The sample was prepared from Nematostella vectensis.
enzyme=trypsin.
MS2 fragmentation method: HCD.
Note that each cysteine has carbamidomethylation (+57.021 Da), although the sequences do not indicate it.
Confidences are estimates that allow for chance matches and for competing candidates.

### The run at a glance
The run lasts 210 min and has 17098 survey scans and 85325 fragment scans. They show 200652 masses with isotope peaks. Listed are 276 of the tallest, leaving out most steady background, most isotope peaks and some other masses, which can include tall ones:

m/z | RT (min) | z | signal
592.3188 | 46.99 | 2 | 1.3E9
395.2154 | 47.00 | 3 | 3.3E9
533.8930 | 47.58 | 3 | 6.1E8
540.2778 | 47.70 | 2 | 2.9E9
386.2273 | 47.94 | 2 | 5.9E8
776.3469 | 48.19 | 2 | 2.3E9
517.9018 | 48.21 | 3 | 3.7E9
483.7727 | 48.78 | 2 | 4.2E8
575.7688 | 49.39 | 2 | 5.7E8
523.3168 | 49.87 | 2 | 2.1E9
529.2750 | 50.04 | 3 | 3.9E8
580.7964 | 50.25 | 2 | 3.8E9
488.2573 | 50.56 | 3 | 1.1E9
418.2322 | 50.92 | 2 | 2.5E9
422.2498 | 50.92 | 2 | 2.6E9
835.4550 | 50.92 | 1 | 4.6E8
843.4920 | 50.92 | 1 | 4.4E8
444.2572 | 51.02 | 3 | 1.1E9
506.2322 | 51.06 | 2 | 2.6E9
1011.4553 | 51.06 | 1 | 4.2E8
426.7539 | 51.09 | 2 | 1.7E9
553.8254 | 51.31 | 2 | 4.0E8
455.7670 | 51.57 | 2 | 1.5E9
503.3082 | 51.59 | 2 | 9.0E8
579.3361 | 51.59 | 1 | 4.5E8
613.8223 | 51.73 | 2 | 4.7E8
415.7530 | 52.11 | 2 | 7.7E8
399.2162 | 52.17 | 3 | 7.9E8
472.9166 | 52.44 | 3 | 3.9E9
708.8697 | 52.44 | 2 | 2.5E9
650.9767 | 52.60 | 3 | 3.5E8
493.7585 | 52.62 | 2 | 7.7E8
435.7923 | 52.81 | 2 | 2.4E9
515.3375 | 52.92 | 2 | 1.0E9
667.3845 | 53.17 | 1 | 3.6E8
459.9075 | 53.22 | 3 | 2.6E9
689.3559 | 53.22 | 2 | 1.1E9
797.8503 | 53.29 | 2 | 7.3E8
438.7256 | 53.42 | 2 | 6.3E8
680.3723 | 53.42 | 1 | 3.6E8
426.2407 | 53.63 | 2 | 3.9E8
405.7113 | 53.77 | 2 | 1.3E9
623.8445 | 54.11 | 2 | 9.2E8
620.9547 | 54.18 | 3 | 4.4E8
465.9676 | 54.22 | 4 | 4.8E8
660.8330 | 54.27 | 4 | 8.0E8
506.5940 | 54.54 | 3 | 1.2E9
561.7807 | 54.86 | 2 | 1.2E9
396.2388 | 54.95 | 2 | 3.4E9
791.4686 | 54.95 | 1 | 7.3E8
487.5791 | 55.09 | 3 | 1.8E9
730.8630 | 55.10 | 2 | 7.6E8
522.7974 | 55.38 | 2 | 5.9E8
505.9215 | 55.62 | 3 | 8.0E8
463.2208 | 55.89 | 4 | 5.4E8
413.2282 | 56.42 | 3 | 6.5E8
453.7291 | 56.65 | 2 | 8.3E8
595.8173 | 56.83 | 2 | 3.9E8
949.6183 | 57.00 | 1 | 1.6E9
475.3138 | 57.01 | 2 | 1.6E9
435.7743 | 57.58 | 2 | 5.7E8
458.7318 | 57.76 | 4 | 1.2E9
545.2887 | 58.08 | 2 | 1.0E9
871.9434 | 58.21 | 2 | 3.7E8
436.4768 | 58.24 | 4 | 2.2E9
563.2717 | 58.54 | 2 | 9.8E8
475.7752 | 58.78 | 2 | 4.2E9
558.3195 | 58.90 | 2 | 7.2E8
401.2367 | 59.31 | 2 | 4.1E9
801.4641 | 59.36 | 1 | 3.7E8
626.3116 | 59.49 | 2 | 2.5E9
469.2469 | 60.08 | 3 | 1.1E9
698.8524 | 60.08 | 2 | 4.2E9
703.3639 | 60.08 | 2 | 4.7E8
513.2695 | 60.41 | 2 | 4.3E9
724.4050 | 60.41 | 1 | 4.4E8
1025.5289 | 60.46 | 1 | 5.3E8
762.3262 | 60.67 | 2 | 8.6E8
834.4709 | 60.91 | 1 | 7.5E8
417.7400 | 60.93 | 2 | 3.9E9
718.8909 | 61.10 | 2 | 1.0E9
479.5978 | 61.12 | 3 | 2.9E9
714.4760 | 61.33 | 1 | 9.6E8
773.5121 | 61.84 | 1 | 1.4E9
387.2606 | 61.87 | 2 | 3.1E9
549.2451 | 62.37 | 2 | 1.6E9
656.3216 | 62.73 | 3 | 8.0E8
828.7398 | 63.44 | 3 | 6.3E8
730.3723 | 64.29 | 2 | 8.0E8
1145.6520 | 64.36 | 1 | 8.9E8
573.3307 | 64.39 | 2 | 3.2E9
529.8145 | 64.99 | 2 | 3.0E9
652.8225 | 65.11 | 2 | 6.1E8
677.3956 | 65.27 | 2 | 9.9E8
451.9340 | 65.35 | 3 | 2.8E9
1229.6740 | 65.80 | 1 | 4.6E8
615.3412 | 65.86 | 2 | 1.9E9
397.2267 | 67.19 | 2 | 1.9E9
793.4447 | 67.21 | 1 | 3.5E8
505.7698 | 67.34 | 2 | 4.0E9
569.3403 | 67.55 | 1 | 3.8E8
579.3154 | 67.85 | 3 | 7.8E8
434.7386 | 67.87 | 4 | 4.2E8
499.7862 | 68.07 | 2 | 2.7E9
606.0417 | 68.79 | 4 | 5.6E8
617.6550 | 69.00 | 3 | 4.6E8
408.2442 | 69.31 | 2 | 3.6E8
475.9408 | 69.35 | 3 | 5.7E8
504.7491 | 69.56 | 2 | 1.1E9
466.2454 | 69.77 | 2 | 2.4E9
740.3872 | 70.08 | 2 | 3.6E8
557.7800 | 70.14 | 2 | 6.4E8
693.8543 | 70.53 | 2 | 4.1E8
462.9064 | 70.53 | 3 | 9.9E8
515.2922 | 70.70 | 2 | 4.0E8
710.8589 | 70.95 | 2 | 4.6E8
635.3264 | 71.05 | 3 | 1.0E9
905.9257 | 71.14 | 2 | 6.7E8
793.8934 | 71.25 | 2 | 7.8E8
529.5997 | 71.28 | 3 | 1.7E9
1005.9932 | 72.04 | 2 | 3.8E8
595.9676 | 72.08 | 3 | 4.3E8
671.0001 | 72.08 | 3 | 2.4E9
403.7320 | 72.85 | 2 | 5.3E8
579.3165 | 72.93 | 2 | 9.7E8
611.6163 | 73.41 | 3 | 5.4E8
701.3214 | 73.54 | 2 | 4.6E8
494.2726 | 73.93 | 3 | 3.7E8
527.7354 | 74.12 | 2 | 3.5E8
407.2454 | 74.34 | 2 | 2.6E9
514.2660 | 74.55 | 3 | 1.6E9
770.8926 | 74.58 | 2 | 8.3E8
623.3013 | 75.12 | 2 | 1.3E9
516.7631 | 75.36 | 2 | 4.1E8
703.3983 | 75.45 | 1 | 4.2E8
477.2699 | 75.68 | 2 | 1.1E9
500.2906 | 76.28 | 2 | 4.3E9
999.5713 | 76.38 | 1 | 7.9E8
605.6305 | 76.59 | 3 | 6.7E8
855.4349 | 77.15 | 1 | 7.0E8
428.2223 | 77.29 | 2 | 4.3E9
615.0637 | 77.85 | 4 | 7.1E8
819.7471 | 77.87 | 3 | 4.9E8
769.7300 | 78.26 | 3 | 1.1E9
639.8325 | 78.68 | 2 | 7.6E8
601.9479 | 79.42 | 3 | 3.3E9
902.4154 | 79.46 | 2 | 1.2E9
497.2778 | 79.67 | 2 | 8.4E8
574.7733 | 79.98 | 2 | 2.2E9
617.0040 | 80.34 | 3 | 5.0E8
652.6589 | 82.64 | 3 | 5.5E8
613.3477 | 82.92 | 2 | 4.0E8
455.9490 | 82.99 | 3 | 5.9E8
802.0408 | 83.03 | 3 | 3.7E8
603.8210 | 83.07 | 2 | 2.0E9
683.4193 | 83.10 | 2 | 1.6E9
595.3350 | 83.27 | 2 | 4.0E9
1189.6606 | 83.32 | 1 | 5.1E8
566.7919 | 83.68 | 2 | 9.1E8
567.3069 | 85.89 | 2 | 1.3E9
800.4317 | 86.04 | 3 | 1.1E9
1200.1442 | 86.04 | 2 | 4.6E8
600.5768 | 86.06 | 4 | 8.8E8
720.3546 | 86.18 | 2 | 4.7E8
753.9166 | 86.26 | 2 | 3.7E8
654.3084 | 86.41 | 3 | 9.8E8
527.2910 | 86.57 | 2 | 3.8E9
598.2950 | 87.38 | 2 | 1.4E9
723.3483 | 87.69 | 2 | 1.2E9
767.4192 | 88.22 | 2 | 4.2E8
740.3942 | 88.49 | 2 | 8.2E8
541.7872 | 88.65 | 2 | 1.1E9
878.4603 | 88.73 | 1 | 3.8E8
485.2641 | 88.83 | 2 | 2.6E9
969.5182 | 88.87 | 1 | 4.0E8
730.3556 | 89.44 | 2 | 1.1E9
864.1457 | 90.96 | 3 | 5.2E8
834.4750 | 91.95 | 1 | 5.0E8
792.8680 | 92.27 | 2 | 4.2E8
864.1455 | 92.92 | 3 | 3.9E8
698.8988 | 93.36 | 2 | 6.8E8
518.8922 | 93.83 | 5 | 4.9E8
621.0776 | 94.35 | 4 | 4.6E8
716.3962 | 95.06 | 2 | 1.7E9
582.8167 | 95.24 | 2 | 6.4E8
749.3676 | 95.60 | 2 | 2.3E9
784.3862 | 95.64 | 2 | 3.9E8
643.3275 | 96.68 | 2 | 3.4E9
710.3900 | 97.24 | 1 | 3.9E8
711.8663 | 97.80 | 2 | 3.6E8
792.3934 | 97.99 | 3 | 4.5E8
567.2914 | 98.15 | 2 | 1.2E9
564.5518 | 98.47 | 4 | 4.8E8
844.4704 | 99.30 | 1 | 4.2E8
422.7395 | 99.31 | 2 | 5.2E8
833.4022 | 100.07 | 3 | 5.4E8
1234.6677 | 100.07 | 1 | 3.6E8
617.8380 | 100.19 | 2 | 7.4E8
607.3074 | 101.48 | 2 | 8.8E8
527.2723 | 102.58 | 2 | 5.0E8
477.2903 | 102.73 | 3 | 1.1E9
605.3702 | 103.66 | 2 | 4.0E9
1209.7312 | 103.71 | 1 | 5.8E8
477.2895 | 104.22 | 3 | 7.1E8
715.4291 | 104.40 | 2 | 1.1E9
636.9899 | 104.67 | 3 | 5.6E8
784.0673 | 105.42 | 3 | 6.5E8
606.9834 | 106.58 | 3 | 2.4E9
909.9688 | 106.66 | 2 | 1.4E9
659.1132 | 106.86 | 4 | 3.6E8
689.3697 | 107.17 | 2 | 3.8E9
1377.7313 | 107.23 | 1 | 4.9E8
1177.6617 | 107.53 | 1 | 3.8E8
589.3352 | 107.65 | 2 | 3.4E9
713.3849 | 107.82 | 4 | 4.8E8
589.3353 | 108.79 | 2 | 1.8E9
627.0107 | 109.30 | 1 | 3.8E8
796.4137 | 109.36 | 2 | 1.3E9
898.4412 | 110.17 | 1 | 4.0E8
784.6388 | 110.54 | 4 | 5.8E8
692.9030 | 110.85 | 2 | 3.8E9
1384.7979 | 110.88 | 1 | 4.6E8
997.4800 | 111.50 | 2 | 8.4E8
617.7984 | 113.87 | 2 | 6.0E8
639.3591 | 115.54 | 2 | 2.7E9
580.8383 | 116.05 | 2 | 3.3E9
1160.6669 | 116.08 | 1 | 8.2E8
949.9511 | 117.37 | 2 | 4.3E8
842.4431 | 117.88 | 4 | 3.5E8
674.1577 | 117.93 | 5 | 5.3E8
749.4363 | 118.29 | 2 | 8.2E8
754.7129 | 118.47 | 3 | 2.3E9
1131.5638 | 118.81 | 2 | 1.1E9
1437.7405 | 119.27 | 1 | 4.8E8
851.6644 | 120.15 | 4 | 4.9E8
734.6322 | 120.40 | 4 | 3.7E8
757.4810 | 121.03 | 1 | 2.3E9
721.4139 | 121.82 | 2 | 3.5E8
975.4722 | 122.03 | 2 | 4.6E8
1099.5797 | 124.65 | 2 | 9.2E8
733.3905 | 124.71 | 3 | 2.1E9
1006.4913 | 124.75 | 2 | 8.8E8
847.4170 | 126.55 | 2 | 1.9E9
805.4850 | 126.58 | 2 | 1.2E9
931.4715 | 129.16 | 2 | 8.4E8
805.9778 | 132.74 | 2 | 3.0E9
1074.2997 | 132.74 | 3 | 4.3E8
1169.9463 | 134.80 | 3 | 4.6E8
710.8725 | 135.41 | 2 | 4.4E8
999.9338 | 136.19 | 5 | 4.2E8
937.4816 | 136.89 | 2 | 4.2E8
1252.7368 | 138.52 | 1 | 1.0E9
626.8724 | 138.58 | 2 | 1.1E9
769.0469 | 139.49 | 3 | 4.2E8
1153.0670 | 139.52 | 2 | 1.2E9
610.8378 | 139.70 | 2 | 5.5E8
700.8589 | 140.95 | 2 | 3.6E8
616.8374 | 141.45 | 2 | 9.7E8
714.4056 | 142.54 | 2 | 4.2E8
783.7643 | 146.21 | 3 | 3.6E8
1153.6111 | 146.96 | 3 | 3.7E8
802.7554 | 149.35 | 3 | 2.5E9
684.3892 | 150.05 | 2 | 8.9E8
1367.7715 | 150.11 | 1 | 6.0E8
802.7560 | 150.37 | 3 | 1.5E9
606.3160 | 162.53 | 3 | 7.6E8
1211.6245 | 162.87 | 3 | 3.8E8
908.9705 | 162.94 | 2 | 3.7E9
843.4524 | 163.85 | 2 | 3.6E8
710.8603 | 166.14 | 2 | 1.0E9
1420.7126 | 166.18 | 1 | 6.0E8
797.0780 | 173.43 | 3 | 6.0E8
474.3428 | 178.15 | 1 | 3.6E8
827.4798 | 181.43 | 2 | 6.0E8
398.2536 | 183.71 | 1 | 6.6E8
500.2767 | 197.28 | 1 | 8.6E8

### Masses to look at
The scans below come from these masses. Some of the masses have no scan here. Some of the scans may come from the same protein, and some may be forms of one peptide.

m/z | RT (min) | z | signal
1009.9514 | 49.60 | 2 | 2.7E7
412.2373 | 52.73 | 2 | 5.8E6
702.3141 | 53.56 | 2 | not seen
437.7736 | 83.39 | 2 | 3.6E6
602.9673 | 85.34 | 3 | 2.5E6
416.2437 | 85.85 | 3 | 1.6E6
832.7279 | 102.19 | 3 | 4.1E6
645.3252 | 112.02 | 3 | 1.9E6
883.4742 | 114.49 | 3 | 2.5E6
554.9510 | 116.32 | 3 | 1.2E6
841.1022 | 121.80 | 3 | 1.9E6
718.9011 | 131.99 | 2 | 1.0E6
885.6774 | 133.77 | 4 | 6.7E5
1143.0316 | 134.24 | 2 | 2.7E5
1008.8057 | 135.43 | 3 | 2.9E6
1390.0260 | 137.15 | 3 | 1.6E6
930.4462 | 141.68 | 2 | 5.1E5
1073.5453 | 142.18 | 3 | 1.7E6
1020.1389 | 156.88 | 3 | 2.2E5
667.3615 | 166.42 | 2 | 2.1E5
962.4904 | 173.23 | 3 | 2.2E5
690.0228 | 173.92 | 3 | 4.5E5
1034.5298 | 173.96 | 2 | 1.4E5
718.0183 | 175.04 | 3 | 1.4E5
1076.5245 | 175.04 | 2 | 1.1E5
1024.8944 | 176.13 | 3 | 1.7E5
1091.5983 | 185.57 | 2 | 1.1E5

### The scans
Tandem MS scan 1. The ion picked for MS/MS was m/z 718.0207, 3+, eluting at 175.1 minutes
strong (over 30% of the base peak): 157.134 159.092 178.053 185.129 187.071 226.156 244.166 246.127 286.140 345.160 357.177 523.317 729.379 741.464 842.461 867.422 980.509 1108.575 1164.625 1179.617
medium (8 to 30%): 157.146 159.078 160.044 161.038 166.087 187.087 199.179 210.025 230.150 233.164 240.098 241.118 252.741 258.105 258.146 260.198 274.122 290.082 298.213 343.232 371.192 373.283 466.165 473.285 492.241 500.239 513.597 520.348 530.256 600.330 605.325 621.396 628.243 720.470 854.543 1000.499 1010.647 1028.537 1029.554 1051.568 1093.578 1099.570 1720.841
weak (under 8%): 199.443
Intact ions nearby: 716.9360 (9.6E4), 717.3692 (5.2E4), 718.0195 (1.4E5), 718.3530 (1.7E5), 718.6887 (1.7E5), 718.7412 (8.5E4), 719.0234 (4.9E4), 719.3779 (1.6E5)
Top candidate: DAVALCEFFAWLEQEVPK
Conf.: very strong, 99%
From: Xaa-Pro aminopeptidase 1 (NEMVEDRAFT_v1g173120, A7SQ75)
Labelled peaks: 244.166: y2, 159.092: imm W, 842.461: y7, 187.071: b2, 345.160: ALC internal, 357.177: b4, 729.379: y6, 286.140: b3, 226.156: y2-H2O, 159.078: a2, 1028.537: y8, 371.192: LEQ internal, 500.239: LEQE internal, 258.146: a3, 343.232: y3, 1099.570: y9, 600.330: y5

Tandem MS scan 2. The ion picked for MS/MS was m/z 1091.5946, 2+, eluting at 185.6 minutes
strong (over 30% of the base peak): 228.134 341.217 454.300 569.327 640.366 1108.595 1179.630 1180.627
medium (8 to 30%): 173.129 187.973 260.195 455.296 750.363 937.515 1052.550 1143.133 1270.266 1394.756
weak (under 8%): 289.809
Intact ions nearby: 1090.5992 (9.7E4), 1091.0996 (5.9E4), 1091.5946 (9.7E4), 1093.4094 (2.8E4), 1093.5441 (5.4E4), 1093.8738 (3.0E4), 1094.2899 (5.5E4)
Top candidate: unidentified

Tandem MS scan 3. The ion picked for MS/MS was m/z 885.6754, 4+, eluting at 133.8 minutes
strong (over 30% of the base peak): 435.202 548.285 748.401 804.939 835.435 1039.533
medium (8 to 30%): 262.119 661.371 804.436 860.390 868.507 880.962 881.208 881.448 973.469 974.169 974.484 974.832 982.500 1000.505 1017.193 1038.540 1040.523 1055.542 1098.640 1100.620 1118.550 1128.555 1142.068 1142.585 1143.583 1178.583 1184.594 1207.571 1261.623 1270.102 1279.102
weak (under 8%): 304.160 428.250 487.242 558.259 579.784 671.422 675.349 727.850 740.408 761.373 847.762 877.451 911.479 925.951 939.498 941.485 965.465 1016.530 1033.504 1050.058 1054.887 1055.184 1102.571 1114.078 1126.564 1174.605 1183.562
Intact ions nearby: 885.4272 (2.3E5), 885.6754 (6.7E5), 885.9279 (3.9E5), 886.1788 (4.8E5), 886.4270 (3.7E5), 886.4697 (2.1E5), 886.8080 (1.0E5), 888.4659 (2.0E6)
Top candidate: unidentified

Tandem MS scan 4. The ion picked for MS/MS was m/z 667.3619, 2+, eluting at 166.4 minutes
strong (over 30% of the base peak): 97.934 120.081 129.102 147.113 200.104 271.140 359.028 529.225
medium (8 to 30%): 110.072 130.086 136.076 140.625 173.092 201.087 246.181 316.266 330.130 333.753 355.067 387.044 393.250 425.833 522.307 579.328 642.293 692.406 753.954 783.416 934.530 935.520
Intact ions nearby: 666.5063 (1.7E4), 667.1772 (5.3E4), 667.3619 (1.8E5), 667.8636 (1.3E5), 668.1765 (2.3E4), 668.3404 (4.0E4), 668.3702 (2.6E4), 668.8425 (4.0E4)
Top candidate: [Carbamyl]-GVAEELLWFVK
Conf.: strong, 90%
From: Thymidylate synthase (NEMVEDRAFT_v1g227987, A7RH38)
Labelled peaks: 120.081: imm F, 200.104: b2, 271.140: b3, 129.102: y1-H2O, 529.225: b5, 147.113: y1, 130.086: y1-NH3, 201.087: AE internal, 393.250: y3, 246.181: y2, 934.530: y7, 692.406: y5, 579.328: y4, 330.130: AEE internal, 173.092: AE-CO internal

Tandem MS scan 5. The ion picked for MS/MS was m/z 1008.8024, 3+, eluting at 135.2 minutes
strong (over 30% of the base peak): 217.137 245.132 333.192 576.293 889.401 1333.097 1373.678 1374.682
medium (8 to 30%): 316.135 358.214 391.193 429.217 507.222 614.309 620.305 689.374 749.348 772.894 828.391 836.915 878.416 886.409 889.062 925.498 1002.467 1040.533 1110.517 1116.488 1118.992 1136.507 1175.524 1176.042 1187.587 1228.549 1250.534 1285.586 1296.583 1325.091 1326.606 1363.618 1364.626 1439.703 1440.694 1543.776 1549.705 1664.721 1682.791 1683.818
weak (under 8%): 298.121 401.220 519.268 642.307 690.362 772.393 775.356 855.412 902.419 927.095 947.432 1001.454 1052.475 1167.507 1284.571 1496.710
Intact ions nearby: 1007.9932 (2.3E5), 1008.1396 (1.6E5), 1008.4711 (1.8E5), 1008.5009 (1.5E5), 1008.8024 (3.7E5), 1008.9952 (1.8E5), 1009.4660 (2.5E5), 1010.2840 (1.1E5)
Top candidate: MLIPSMLSQEEVDWLNSYHELCAEK with an M+2 precursor
Conf.: very strong, 99%
From: Xaa-Pro aminopeptidase 1 (NEMVEDRAFT_v1g173120, A7SQ75)
Labelled peaks: 245.132: b2, 217.137: a2, 1333.097: y22^2, 889.401: y22^3 isotope, 1118.992: y18^2, 1250.534: y10, 889.062: y22^3, 429.217: IPSM internal, 1664.721: y13, 886.409: y7, 1549.705: y12, 1364.626: y11 isotope, 1136.507: y9, 1002.467: p-NH3^3, 1363.618: y11, 358.214: b3, 1175.524: y19^2, 620.305: y5, 749.348: y6, 507.222: y4, 1284.571: y21^2, 775.356: y12^2

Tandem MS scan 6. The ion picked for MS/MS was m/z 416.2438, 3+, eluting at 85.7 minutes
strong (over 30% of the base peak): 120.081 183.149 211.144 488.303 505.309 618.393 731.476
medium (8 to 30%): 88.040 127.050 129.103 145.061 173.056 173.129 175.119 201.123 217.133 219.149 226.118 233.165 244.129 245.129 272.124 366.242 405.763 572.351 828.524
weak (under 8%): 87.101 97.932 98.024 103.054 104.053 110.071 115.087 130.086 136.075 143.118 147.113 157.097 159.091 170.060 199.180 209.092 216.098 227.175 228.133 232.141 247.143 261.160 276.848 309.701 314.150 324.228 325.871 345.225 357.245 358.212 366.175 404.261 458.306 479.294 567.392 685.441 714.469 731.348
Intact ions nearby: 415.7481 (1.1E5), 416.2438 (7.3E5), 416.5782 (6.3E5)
Top candidate: DGVFPLLTTKR
Conf.: very strong, 99%
From: Thymidylate synthase (NEMVEDRAFT_v1g227987, A7RH38)
Labelled peaks: 120.081: imm F, 618.393: y5, 183.149: PL-CO internal, 505.309: y4, 731.476: y6, 211.144: PL internal, 488.303: y8^2, 175.119: y1, 129.103: GV-CO internal, 272.124: b3, 173.056: b2, 828.524: y7, 245.129: FP internal, 217.133: FP-CO internal, 219.149: VF-CO internal, 145.061: a2, 244.129: a3, 366.242: y6^2, 88.040: a1, 405.763: y7-H2O^2, 404.261: y3, 358.212: FPL internal, 479.294: y8-H2O^2, 324.228: PLL internal, 309.701: y5^2, 157.097: GV internal, 199.180: LL-CO internal, 247.143: VF internal, 325.871: y8^3, 227.175: LL internal

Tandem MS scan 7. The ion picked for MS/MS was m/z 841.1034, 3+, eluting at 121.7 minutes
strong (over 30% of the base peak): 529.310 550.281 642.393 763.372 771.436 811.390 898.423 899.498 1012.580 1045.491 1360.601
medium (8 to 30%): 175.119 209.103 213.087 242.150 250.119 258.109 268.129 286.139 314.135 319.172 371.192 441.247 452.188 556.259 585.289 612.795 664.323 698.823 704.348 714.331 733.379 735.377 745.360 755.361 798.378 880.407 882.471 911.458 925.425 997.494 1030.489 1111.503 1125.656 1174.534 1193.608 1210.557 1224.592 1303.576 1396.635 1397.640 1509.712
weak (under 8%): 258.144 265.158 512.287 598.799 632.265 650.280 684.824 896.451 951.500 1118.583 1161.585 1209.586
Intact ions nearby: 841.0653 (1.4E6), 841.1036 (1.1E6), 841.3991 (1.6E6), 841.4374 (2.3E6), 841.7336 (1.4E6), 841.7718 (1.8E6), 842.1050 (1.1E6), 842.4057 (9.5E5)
Top candidate: DGLPDTPKQEEWLIQELPIGSR
Conf.: strong, 90%
From: Xaa-Pro aminopeptidase 1 (NEMVEDRAFT_v1g173120, A7SQ75)
Labelled peaks: 529.310: y5, 899.498: y8, 771.436: y7, 642.393: y6, 1012.580: y9, 1210.557: b11, 175.119: y1, 286.139: b3, 268.129: b3-H2O, 698.823: b12^2, 882.471: y8-NH3, 371.192: IQE internal, 755.361: b13^2, 798.378: PKQEEW internal, 314.135: PDT internal, 258.109: QE internal, 319.172: y3, 1397.640: b12 isotope, 242.150: IQ internal, 1396.635: b12, 441.247: y8-H2O^2, 1509.712: b13, 1125.656: y10, 213.087: PD internal, 1118.583: y19^2, 265.158: y5^2, 512.287: y5-NH3, 258.144: a3
Probably mixed in: AHNEPTIPSTIGEEFSFNPFMR/3 at m/z 841.06, with 209.103: b2, 452.188: b4, 550.281: y4, 664.323: y5, 763.372: b7, 811.390: y6, 898.423: y7, 1045.491: y8, 1161.585: b11, 1174.534: y9, 1303.576: y10, 1360.601: y11

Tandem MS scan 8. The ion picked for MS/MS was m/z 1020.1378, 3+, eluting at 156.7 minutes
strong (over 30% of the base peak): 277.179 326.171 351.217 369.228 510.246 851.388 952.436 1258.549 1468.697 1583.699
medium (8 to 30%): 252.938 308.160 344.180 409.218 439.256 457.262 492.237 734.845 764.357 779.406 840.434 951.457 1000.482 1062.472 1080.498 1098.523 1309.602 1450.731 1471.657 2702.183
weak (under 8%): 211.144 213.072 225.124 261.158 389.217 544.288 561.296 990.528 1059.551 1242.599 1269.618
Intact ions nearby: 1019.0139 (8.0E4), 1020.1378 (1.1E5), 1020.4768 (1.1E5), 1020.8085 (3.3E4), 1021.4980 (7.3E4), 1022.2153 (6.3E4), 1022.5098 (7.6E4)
Top candidate: FLQPYMYDFLDAMITQQTSPEEAYR with an M+1 precursor
Conf.: strong, 90%
From: Tetratricopeptide repeat protein 30 (NEMVEDRAFT_v1g159517, A7RJI3)
Labelled peaks: 851.388: y7, 952.436: y8, 1000.482: y17^2, 1309.602: y11, 764.357: y6, 409.218: y3, 1080.498: y9, 1062.472: y9-H2O, 2702.183: b23-H2O, 389.217: b3, 261.158: b2

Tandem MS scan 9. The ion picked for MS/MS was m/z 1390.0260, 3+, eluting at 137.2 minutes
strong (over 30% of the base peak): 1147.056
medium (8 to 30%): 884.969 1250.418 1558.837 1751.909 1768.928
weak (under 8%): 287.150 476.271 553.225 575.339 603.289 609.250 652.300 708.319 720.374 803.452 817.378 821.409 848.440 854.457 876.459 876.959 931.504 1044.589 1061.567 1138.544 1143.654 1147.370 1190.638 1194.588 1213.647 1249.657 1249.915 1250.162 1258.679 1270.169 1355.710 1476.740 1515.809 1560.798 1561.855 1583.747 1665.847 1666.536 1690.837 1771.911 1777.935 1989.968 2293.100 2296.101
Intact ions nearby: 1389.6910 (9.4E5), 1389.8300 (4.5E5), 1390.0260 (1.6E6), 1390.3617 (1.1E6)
Top candidate: MKAQGSGGAIVNVSSQASQAPLMEHTLYCASKAALDMITK with an M+3 precursor
Conf.: weak, 50%
From: L-xylulose reductase (NEMVEDRAFT_v1g114632, A7SDX1), if the peptide is right
Labelled peaks: 1147.056: y20^2, 2293.100: y20, 1476.740: y27^2, 1138.544: y20-NH3^2, 603.289: b6, 1213.647: b13

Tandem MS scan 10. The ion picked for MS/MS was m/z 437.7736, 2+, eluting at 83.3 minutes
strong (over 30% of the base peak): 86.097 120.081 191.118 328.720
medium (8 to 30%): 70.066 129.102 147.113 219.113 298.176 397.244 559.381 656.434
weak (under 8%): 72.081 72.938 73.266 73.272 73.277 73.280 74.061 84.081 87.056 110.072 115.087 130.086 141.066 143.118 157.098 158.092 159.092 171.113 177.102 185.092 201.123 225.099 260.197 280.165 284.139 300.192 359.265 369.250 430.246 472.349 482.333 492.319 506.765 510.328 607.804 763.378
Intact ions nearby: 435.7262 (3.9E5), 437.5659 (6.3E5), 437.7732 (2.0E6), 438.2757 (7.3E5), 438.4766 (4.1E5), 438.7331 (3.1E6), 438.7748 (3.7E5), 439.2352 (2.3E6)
Top candidate: AFPSLVIK
Conf.: very strong, 99%
From: Thymidylate synthase (NEMVEDRAFT_v1g227987, A7RH38)
Labelled peaks: 120.081: imm F, 191.118: a2, 328.720: y6^2, 86.097: imm L/I, 656.434: y6, 70.066: imm P, 397.244: PSLV internal, 219.113: b2, 298.176: PSL internal, 129.102: y1-H2O, 147.113: y1, 559.381: y5, 130.086: y1-NH3, 84.081: imm K-NH3, 260.197: y2, 185.092: PS internal, 280.165: PSL-H2O internal, 510.328: PSLVI internal, 359.265: y3, 72.081: imm V, 472.349: y4, 157.098: PS-CO internal, 300.192: SLV internal, 201.123: SL internal

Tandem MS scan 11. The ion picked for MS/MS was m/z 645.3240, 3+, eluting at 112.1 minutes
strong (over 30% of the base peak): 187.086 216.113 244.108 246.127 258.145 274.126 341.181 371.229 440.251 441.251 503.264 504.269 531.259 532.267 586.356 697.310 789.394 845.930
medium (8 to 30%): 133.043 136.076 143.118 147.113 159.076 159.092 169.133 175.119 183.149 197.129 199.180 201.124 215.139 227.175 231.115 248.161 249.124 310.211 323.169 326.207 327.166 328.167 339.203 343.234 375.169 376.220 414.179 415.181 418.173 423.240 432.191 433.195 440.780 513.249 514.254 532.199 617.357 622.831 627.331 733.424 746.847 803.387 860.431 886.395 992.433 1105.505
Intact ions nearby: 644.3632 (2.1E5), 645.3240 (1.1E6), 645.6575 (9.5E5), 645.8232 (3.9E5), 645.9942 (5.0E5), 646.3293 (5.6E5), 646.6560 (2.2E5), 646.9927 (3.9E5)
Top candidate: GWLGFEHCTLFPIQTK
Conf.: very strong, 99%
From: Xaa-Pro aminopeptidase 1 (NEMVEDRAFT_v1g173120, A7SQ75)
Labelled peaks: 244.108: b2, 216.113: a2, 586.356: y5, 440.251: PIQT internal, 845.930: y14^2, 789.394: y13^2, 733.424: y6, 159.092: imm W, 375.169: CTL internal, 339.203: PIQ internal, 133.043: imm C(cam), 147.113: y1, 248.161: y2, 414.179: FEH internal, 622.831: y10^2, 376.220: y3

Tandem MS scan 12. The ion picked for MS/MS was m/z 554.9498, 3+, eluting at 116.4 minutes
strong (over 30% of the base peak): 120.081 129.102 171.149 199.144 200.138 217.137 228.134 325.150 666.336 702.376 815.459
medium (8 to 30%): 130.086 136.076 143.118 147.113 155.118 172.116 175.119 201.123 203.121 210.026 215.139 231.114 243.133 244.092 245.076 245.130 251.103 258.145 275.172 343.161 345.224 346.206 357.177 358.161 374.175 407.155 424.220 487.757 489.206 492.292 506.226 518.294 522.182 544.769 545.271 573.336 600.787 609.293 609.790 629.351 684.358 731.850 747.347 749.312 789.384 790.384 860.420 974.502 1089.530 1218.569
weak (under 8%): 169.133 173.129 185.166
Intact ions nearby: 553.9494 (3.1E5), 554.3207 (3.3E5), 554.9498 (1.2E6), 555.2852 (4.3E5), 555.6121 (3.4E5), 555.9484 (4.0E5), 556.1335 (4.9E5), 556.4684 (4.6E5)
Top candidate: NLDYQDVLENLAQK
Conf.: very strong, 99%
From: RNA-splicing ligase RtcB homolog (v1g198406, A7RKF6)
Labelled peaks: 129.102: y1-H2O, 815.459: y7, 325.150: b3-H2O, 702.376: y6, 228.134: b2, 200.138: a2, 343.161: b3, 136.076: imm Y, 573.336: y5, 147.113: y1, 346.206: y3, 749.312: b6, 506.226: b4, 258.145: y2-NH3, 684.358: y6-H2O, 407.155: DYQ internal, 522.182: DYQD internal, 275.172: y2, 489.206: b4-NH3, 130.086: y1-NH3, 357.177: LEN internal

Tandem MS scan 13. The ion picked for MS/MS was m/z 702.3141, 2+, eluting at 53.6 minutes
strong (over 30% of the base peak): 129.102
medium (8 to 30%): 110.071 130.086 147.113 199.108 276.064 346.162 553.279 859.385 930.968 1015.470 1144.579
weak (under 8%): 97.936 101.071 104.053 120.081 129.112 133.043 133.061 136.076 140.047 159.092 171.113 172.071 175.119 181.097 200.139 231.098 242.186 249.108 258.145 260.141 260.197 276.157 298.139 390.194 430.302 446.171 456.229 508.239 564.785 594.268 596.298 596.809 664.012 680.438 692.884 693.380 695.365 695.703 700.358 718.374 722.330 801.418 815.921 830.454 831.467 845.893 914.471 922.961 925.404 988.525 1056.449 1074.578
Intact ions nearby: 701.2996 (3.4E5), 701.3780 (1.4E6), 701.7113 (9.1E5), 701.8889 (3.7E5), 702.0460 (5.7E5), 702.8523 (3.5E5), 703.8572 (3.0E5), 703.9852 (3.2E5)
Top candidate: DCIGVHQTCWK
Conf.: very strong, 99%
From: acylaminoacyl-peptidase (NEMVEDRAFT_v1g167135, A7S6Q1)
Labelled peaks: 129.102: y1-H2O, 276.064: b2, 110.071: imm H, 147.113: y1, 1015.470: y8, 859.385: y6, 130.086: y1-NH3, 446.171: b4, 159.092: imm W, 101.071: imm Q, 594.268: y4, 722.330: y5, 133.043: imm C(cam), 508.239: y8^2, 564.785: y9^2

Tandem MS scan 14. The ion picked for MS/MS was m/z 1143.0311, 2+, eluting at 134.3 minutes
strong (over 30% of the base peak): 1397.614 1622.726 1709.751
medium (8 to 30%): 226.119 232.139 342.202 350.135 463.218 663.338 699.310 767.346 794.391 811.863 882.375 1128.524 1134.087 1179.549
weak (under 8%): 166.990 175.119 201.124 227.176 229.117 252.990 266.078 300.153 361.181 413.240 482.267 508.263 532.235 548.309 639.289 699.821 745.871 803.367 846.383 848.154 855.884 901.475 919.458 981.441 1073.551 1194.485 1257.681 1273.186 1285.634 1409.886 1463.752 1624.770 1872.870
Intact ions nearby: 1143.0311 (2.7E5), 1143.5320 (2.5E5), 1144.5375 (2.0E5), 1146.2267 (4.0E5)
Top candidate: LLDAYSPQPGDFVDQFMEGR
Conf.: very strong, 99%
From: Nuclear pore complex protein Nup205 (NEMVEDRAFT_v1g137206, A7SXW2)
Labelled peaks: 1397.614: y12, 1622.726: y14, 1709.751: y15, 226.119: PQ internal, 767.346: y6, 342.202: b3, 463.218: LDAY internal, 699.310: y12^2, 882.375: y7, 232.139: y2, 350.135: DAY internal, 663.338: b6, 811.863: y14^2, 1128.524: y9, 413.240: b4, 639.289: y5, 201.124: LD-CO internal, 175.119: y1, 229.117: LD internal, 981.441: y8, 846.383: y15-H2O^2, 300.153: LDA internal, 227.176: b2, 361.181: y3

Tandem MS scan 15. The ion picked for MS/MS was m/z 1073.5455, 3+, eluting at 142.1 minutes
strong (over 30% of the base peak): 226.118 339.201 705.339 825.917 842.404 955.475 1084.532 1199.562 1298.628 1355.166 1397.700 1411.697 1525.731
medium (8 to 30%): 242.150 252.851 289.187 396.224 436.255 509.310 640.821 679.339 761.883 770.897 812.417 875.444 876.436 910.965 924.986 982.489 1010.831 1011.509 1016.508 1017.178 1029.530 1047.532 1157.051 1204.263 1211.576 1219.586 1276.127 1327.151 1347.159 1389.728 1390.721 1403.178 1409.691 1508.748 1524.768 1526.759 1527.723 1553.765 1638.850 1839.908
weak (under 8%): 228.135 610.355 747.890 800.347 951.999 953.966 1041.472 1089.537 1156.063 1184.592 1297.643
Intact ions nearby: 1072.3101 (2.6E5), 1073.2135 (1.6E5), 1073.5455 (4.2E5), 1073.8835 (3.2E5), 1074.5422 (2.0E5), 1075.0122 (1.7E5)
Top candidate: GLPQLGTLGAGNHYAEIQVVDEIYNEFAAK with an M+1 precursor
Conf.: very strong, 99%
From: RNA-splicing ligase RtcB homolog (v1g198406, A7RKF6)
Labelled peaks: 226.118: PQ internal, 1298.628: y11, 842.404: y7, 1199.562: y10, 339.201: LPQ internal, 1355.166: y25^2, 1397.700: y12, 955.475: y8, 1525.731: y13, 1084.532: y9, 1411.697: y26^2, 679.339: y6, 875.444: y15-H2O^2, 1219.586: y22^2, 436.255: y4, 509.310: b5, 396.224: b4, 1016.508: y28^3, 640.821: y11-H2O^2, 242.150: QL internal, 1403.178: y26-NH3^2, 1527.723: b29-NH3^2, 1638.850: y14, 289.187: y3, 1327.151: b25^2, 910.965: b18^2, 1276.127: y23^2, 1508.748: y13-NH3, 951.999: b19-NH3^2, 610.355: PQLGTL internal, 228.135: QV internal

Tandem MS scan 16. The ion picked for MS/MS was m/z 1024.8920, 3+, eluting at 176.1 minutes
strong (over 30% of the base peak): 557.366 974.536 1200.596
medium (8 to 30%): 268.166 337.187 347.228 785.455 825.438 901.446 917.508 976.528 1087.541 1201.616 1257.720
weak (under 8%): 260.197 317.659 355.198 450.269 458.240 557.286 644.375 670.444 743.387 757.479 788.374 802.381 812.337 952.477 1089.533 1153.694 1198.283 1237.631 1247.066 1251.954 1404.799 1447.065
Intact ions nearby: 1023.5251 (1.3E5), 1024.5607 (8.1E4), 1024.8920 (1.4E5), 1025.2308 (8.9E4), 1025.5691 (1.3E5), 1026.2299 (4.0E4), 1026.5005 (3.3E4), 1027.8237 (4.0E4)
Top candidate: IALCESQVWLPVASLFGLLGCSIPISLK with an M+1 precursor
Conf.: very strong, 99%
From: Nuclear pore complex protein Nup205 (NEMVEDRAFT_v1g137206, A7SXW2)
Labelled peaks: 557.366: y5, 974.536: y9, 1200.596: b10, 1087.541: b9, 347.228: y3, 901.446: b8, 1257.720: y12, 268.166: PVA internal, 917.508: y8, 355.198: PVAS internal, 802.381: b7, 757.479: y7, 1404.799: y13, 260.197: y2, 670.444: y6, 458.240: b4

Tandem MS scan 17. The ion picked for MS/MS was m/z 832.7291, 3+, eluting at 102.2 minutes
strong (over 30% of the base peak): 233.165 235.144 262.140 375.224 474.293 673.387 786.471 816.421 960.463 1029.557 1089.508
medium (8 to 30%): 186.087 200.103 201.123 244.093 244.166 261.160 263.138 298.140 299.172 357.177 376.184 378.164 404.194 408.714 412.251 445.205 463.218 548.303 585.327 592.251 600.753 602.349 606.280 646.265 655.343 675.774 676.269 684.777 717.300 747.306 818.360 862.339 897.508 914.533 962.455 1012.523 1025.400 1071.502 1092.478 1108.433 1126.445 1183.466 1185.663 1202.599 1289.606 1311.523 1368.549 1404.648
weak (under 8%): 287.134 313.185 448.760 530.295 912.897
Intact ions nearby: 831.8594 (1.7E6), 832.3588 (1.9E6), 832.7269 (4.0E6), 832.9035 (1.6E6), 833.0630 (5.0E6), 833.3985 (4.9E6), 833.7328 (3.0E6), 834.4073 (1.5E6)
Top candidate: YVDMHTDYTGQGVDQLAQVIDK
Conf.: very strong, 99%
From: Thymidylate synthase (NEMVEDRAFT_v1g227987, A7RH38)
Labelled peaks: 673.387: y6, 1029.557: y9, 262.140: y2, 786.471: y7, 375.224: y3, 235.144: a2, 474.293: y4, 1368.549: b12, 1025.400: b8, 684.777: b12^2, 244.093: DQ internal, 1185.663: y11, 914.533: y8, 602.349: y5, 862.339: b7, 263.138: b2, 1126.445: b9, 897.508: y8-NH3, 1183.466: b10, 186.087: GQ internal, 1108.433: b9-H2O, 299.172: AQV internal, 1311.523: b11, 676.269: b12-NH3^2, 200.103: AQ internal, 378.164: b3, 585.327: y5-NH3, 357.177: DQL internal, 675.774: b12-H2O^2, 747.306: b6, 646.265: b5, 412.251: LAQV internal, 1012.523: y9-NH3, 313.185: QLA internal, 287.134: TGQ internal, 448.760: y8-H2O^2

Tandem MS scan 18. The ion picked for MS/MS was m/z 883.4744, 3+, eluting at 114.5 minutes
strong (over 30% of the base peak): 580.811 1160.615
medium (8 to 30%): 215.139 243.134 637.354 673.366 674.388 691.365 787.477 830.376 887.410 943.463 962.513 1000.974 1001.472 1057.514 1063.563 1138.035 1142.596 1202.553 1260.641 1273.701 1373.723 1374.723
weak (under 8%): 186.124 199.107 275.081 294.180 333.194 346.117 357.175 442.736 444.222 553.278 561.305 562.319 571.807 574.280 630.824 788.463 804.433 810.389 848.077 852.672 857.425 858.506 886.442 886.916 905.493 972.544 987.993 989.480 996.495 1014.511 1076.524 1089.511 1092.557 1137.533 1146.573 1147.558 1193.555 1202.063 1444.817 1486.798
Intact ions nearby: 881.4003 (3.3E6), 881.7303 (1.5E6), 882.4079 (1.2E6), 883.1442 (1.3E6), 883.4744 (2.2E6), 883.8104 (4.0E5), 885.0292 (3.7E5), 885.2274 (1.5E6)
Top candidate: unknown

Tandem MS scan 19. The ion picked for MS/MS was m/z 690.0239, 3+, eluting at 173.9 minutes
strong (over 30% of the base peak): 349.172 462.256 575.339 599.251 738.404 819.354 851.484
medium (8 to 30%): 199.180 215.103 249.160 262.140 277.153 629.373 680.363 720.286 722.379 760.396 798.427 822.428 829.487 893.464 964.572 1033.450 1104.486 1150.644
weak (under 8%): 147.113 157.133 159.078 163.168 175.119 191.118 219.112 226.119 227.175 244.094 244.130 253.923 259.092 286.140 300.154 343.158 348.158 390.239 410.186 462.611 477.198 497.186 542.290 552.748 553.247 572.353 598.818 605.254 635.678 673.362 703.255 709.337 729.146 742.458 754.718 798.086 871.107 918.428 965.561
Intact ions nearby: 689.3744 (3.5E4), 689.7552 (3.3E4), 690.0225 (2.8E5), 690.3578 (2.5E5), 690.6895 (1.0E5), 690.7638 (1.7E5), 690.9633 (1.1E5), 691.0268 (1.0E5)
Top candidate: FAEEQDVVDAILYLLSDK
Conf.: very strong, 99%
From: L-xylulose reductase (NEMVEDRAFT_v1g114632, A7SDX1)
Labelled peaks: 738.404: y6, 851.484: y7, 349.172: y3, 819.354: b7, 575.339: y5, 462.256: y4, 720.286: b6, 1150.644: y10, 215.103: DV internal, 1104.486: b10, 249.160: LY-CO internal, 277.153: LY internal, 1033.450: b9, 964.572: y8, 262.140: y2, 199.180: IL-CO internal, 390.239: ILY internal, 227.175: IL internal, 300.154: DAI internal, 219.112: b2, 605.254: b5, 191.118: a2, 147.113: y1, 477.198: b4, 918.428: b8, 259.092: EE internal, 244.094: QD internal, 703.255: b6-NH3, 286.140: VDA internal, 348.158: b3, 244.130: y2-H2O

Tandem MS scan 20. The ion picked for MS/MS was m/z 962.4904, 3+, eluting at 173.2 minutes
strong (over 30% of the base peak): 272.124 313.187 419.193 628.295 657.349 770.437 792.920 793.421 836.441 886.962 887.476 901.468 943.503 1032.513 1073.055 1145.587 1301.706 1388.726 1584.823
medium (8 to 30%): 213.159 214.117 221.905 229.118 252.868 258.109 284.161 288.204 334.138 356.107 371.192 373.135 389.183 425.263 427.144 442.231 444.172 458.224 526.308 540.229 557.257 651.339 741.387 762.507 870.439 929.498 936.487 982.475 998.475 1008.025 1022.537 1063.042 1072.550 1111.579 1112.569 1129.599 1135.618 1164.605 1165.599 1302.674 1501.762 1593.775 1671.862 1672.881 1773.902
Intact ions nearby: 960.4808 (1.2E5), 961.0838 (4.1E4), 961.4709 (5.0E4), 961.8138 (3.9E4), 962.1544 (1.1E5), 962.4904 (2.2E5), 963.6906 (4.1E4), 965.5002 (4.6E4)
Top candidate: IAQEDALQ[Deamidated]ELTSPVSGVIMMLMTHLR with an M+1 precursor
Conf.: strong, 85%
From: Nuclear pore complex protein Nup205 (NEMVEDRAFT_v1g137206, A7SXW2)
Labelled peaks: 1145.587: y9, 1584.823: y14, 1032.513: y8, 313.187: b3, 901.468: y7, 1388.726: y12, 793.421: y14^2 isotope, 657.349: y5, 836.441: y15^2, 943.503: y17^2, 1073.055: y19^2 isotope, 792.920: y14^2, 770.437: y6, 628.295: b6, 886.962: y16^2, 1301.706: y11, 1072.550: y19^2, 284.161: SPV internal, 425.263: y3, 526.308: y4, 1008.025: y18^2, 557.257: b5, 741.387: b7, 371.192: SPVS internal, 258.109: QE internal, 1164.605: y21^2, 442.231: b4, 540.229: b5-NH3, 373.135: QED internal, 1671.862: y15, 1112.569: b10, 651.339: y11^2, 213.159: VI internal, 444.172: AQED internal, 288.204: y2

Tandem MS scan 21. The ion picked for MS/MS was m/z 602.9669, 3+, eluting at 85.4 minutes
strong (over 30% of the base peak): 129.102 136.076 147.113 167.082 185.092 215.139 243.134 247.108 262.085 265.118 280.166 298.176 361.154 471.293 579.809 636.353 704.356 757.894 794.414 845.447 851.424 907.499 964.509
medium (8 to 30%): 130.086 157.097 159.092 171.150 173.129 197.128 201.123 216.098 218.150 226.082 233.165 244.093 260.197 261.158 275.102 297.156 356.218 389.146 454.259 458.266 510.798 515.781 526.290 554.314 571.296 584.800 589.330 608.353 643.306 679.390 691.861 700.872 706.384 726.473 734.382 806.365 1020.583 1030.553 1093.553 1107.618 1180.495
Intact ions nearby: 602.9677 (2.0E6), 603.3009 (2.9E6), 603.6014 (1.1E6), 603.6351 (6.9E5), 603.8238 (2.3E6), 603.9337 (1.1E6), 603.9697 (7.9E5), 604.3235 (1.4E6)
Top candidate: EYNEIQDALREEVAK
Conf.: very strong, 99%
From: Xaa-Pro aminopeptidase 1 (NEMVEDRAFT_v1g173120, A7SQ75)
Labelled peaks: 129.102: y1-H2O, 136.076: imm Y, 579.809: y10^2, 147.113: y1, 636.353: y11^2, 265.118: a2, 757.894: y13^2, 571.296: y10-NH3^2, 700.872: y12^2, 389.146: b3-H2O, 130.086: y1-NH3, 218.150: y2, 515.781: y9^2, 275.102: b2-H2O, 458.266: y8^2, 201.123: y2-NH3, 1030.553: y9, 691.861: y12-H2O^2

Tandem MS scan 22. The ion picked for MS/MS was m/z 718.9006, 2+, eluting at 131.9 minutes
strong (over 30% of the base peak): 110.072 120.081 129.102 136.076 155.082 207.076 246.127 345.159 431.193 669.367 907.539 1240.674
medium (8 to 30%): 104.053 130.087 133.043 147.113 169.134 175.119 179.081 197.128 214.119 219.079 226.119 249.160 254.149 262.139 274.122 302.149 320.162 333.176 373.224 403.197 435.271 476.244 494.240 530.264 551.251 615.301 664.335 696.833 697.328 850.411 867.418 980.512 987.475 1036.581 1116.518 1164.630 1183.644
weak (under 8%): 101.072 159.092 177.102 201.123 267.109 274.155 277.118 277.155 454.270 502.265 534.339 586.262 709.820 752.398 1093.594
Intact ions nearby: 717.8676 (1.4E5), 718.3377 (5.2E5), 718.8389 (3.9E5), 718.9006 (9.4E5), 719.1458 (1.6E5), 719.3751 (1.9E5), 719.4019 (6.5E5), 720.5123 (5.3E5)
Top candidate: VPGFEPYLVFLR
Conf.: very strong, 99%
From: Nuclear pore complex protein Nup205 (NEMVEDRAFT_v1g137206, A7SXW2)
Labelled peaks: 907.539: y7, 669.367: y11^2, 431.193: PGFE internal, 120.081: imm F, 136.076: imm Y, 1240.674: y10, 302.149: PGF internal, 1036.581: y8, 169.134: a2, 197.128: b2, 175.119: y1, 1183.644: y9, 435.271: y3, 530.264: b5, 254.149: b3, 454.270: y7^2, 502.265: a5, 534.339: y4
Probably mixed in: CLALLDYLTNNK/2 at m/z 719.37, with 147.113: y1, 274.122: b2, 345.159: b3, 476.244: y4, 752.398: y6, 867.418: y7, 1093.594: y9, 1164.630: y10

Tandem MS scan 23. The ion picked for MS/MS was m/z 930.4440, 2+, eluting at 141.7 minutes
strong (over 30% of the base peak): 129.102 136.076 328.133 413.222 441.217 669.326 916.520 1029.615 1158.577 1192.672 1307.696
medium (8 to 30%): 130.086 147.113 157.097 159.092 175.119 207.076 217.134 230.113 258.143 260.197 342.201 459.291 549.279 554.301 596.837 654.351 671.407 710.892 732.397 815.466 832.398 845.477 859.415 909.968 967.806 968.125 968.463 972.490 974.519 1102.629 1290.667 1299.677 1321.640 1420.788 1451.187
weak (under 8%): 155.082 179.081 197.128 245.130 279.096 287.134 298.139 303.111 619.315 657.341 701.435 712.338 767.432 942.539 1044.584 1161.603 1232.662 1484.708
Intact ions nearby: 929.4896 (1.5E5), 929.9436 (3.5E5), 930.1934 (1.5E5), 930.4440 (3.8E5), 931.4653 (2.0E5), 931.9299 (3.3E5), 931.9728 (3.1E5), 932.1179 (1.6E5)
Top candidate: no reliable match

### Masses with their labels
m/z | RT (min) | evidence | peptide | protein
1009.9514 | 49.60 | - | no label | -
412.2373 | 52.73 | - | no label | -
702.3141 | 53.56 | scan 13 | DCIGVHQTCWK | acylaminoacyl-peptidase (A7S6Q1)
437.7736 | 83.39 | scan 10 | AFPSLVIK | Thymidylate synthase (A7RH38)
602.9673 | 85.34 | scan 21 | EYNEIQDALREEVAK | Xaa-Pro aminopeptidase 1 (A7SQ75)
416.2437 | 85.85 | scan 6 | DGVFPLLTTKR | Thymidylate synthase (A7RH38)
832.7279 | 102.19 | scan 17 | YVDMHTDYTGQGVDQLAQVIDK | Thymidylate synthase (A7RH38)
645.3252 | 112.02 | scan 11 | GWLGFEHCTLFPIQTK | Xaa-Pro aminopeptidase 1 (A7SQ75)
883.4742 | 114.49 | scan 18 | no label | -
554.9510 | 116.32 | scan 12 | NLDYQDVLENLAQK | v1g198406
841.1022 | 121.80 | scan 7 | DGLPDTPKQEEWLIQELPIGSR | Xaa-Pro aminopeptidase 1 (A7SQ75)
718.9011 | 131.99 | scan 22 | VPGFEPYLVFLR | Nuclear pore complex protein Nup205 (A7SXW2)
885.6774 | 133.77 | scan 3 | no label | -
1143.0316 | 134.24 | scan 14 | LLDAYSPQPGDFVDQFMEGR | Nuclear pore complex protein Nup205 (A7SXW2)
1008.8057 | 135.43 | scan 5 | MLIPSMLSQEEVDWLNSYHELCAEK with an M+2 precursor | Xaa-Pro aminopeptidase 1 (A7SQ75)
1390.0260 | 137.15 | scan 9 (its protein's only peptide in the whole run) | MKAQGSGGAIVNVSSQASQAPLMEHTLYCASKAALDMITK with an M+3 precursor (uncertain) | L-xylulose reductase (A7SDX1), if the peptide is right (rests on one peptide)
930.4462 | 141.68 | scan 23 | no label | -
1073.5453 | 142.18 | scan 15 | GLPQLGTLGAGNHYAEIQVVDEIYNEFAAK with an M+1 precursor | v1g198406
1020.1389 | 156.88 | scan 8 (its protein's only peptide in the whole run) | FLQPYMYDFLDAMITQQTSPEEAYR with an M+1 precursor | Tetratricopeptide repeat protein 30 (A7RJI3) (rests on one peptide)
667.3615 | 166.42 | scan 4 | [Carbamyl]-GVAEELLWFVK | Thymidylate synthase (A7RH38)
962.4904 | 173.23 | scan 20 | IAQEDALQ[Deamidated]ELTSPVSGVIMMLMTHLR with an M+1 precursor | Nuclear pore complex protein Nup205 (A7SXW2)
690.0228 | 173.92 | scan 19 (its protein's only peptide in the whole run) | FAEEQDVVDAILYLLSDK | L-xylulose reductase (A7SDX1) (rests on one peptide)
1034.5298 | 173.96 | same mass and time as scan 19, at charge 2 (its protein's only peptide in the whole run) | FAEEQDVVDAILYLLSDK | L-xylulose reductase (A7SDX1) (rests on one peptide)
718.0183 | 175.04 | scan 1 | DAVALCEFFAWLEQEVPK | Xaa-Pro aminopeptidase 1 (A7SQ75)
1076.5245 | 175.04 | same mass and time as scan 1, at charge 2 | DAVALCEFFAWLEQEVPK | Xaa-Pro aminopeptidase 1 (A7SQ75)
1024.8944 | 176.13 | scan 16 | IALCESQVWLPVASLFGLLGCSIPISLK with an M+1 precursor | Nuclear pore complex protein Nup205 (A7SXW2)
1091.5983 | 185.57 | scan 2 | no label | -

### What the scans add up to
- Scans 1, 5, 7, 11 and 21: 5 peptides of Xaa-Pro aminopeptidase 1 (NEMVEDRAFT_v1g173120, A7SQ75). These scans cover residues 94-115, 267-281, 363-380 and 591-631 of its 656 residues.
- Scans 4, 6, 10 and 17: 4 peptides of Thymidylate synthase (NEMVEDRAFT_v1g227987, A7RH38). These scans cover residues 61-71, 76-86, 139-160 and 268-275 of its 306 residues.
- Scans 12 and 15: 2 peptides of RNA-splicing ligase RtcB homolog (v1g198406, A7RKF6). These scans cover residues 215-244 and 442-455 of its 505 residues.
- Scans 14, 16, 20 and 22: 4 peptides of Nuclear pore complex protein Nup205 (NEMVEDRAFT_v1g137206, A7SXW2). These scans cover residues 600-627, 715-726, 758-777 and 1340-1365 of its 1957 residues.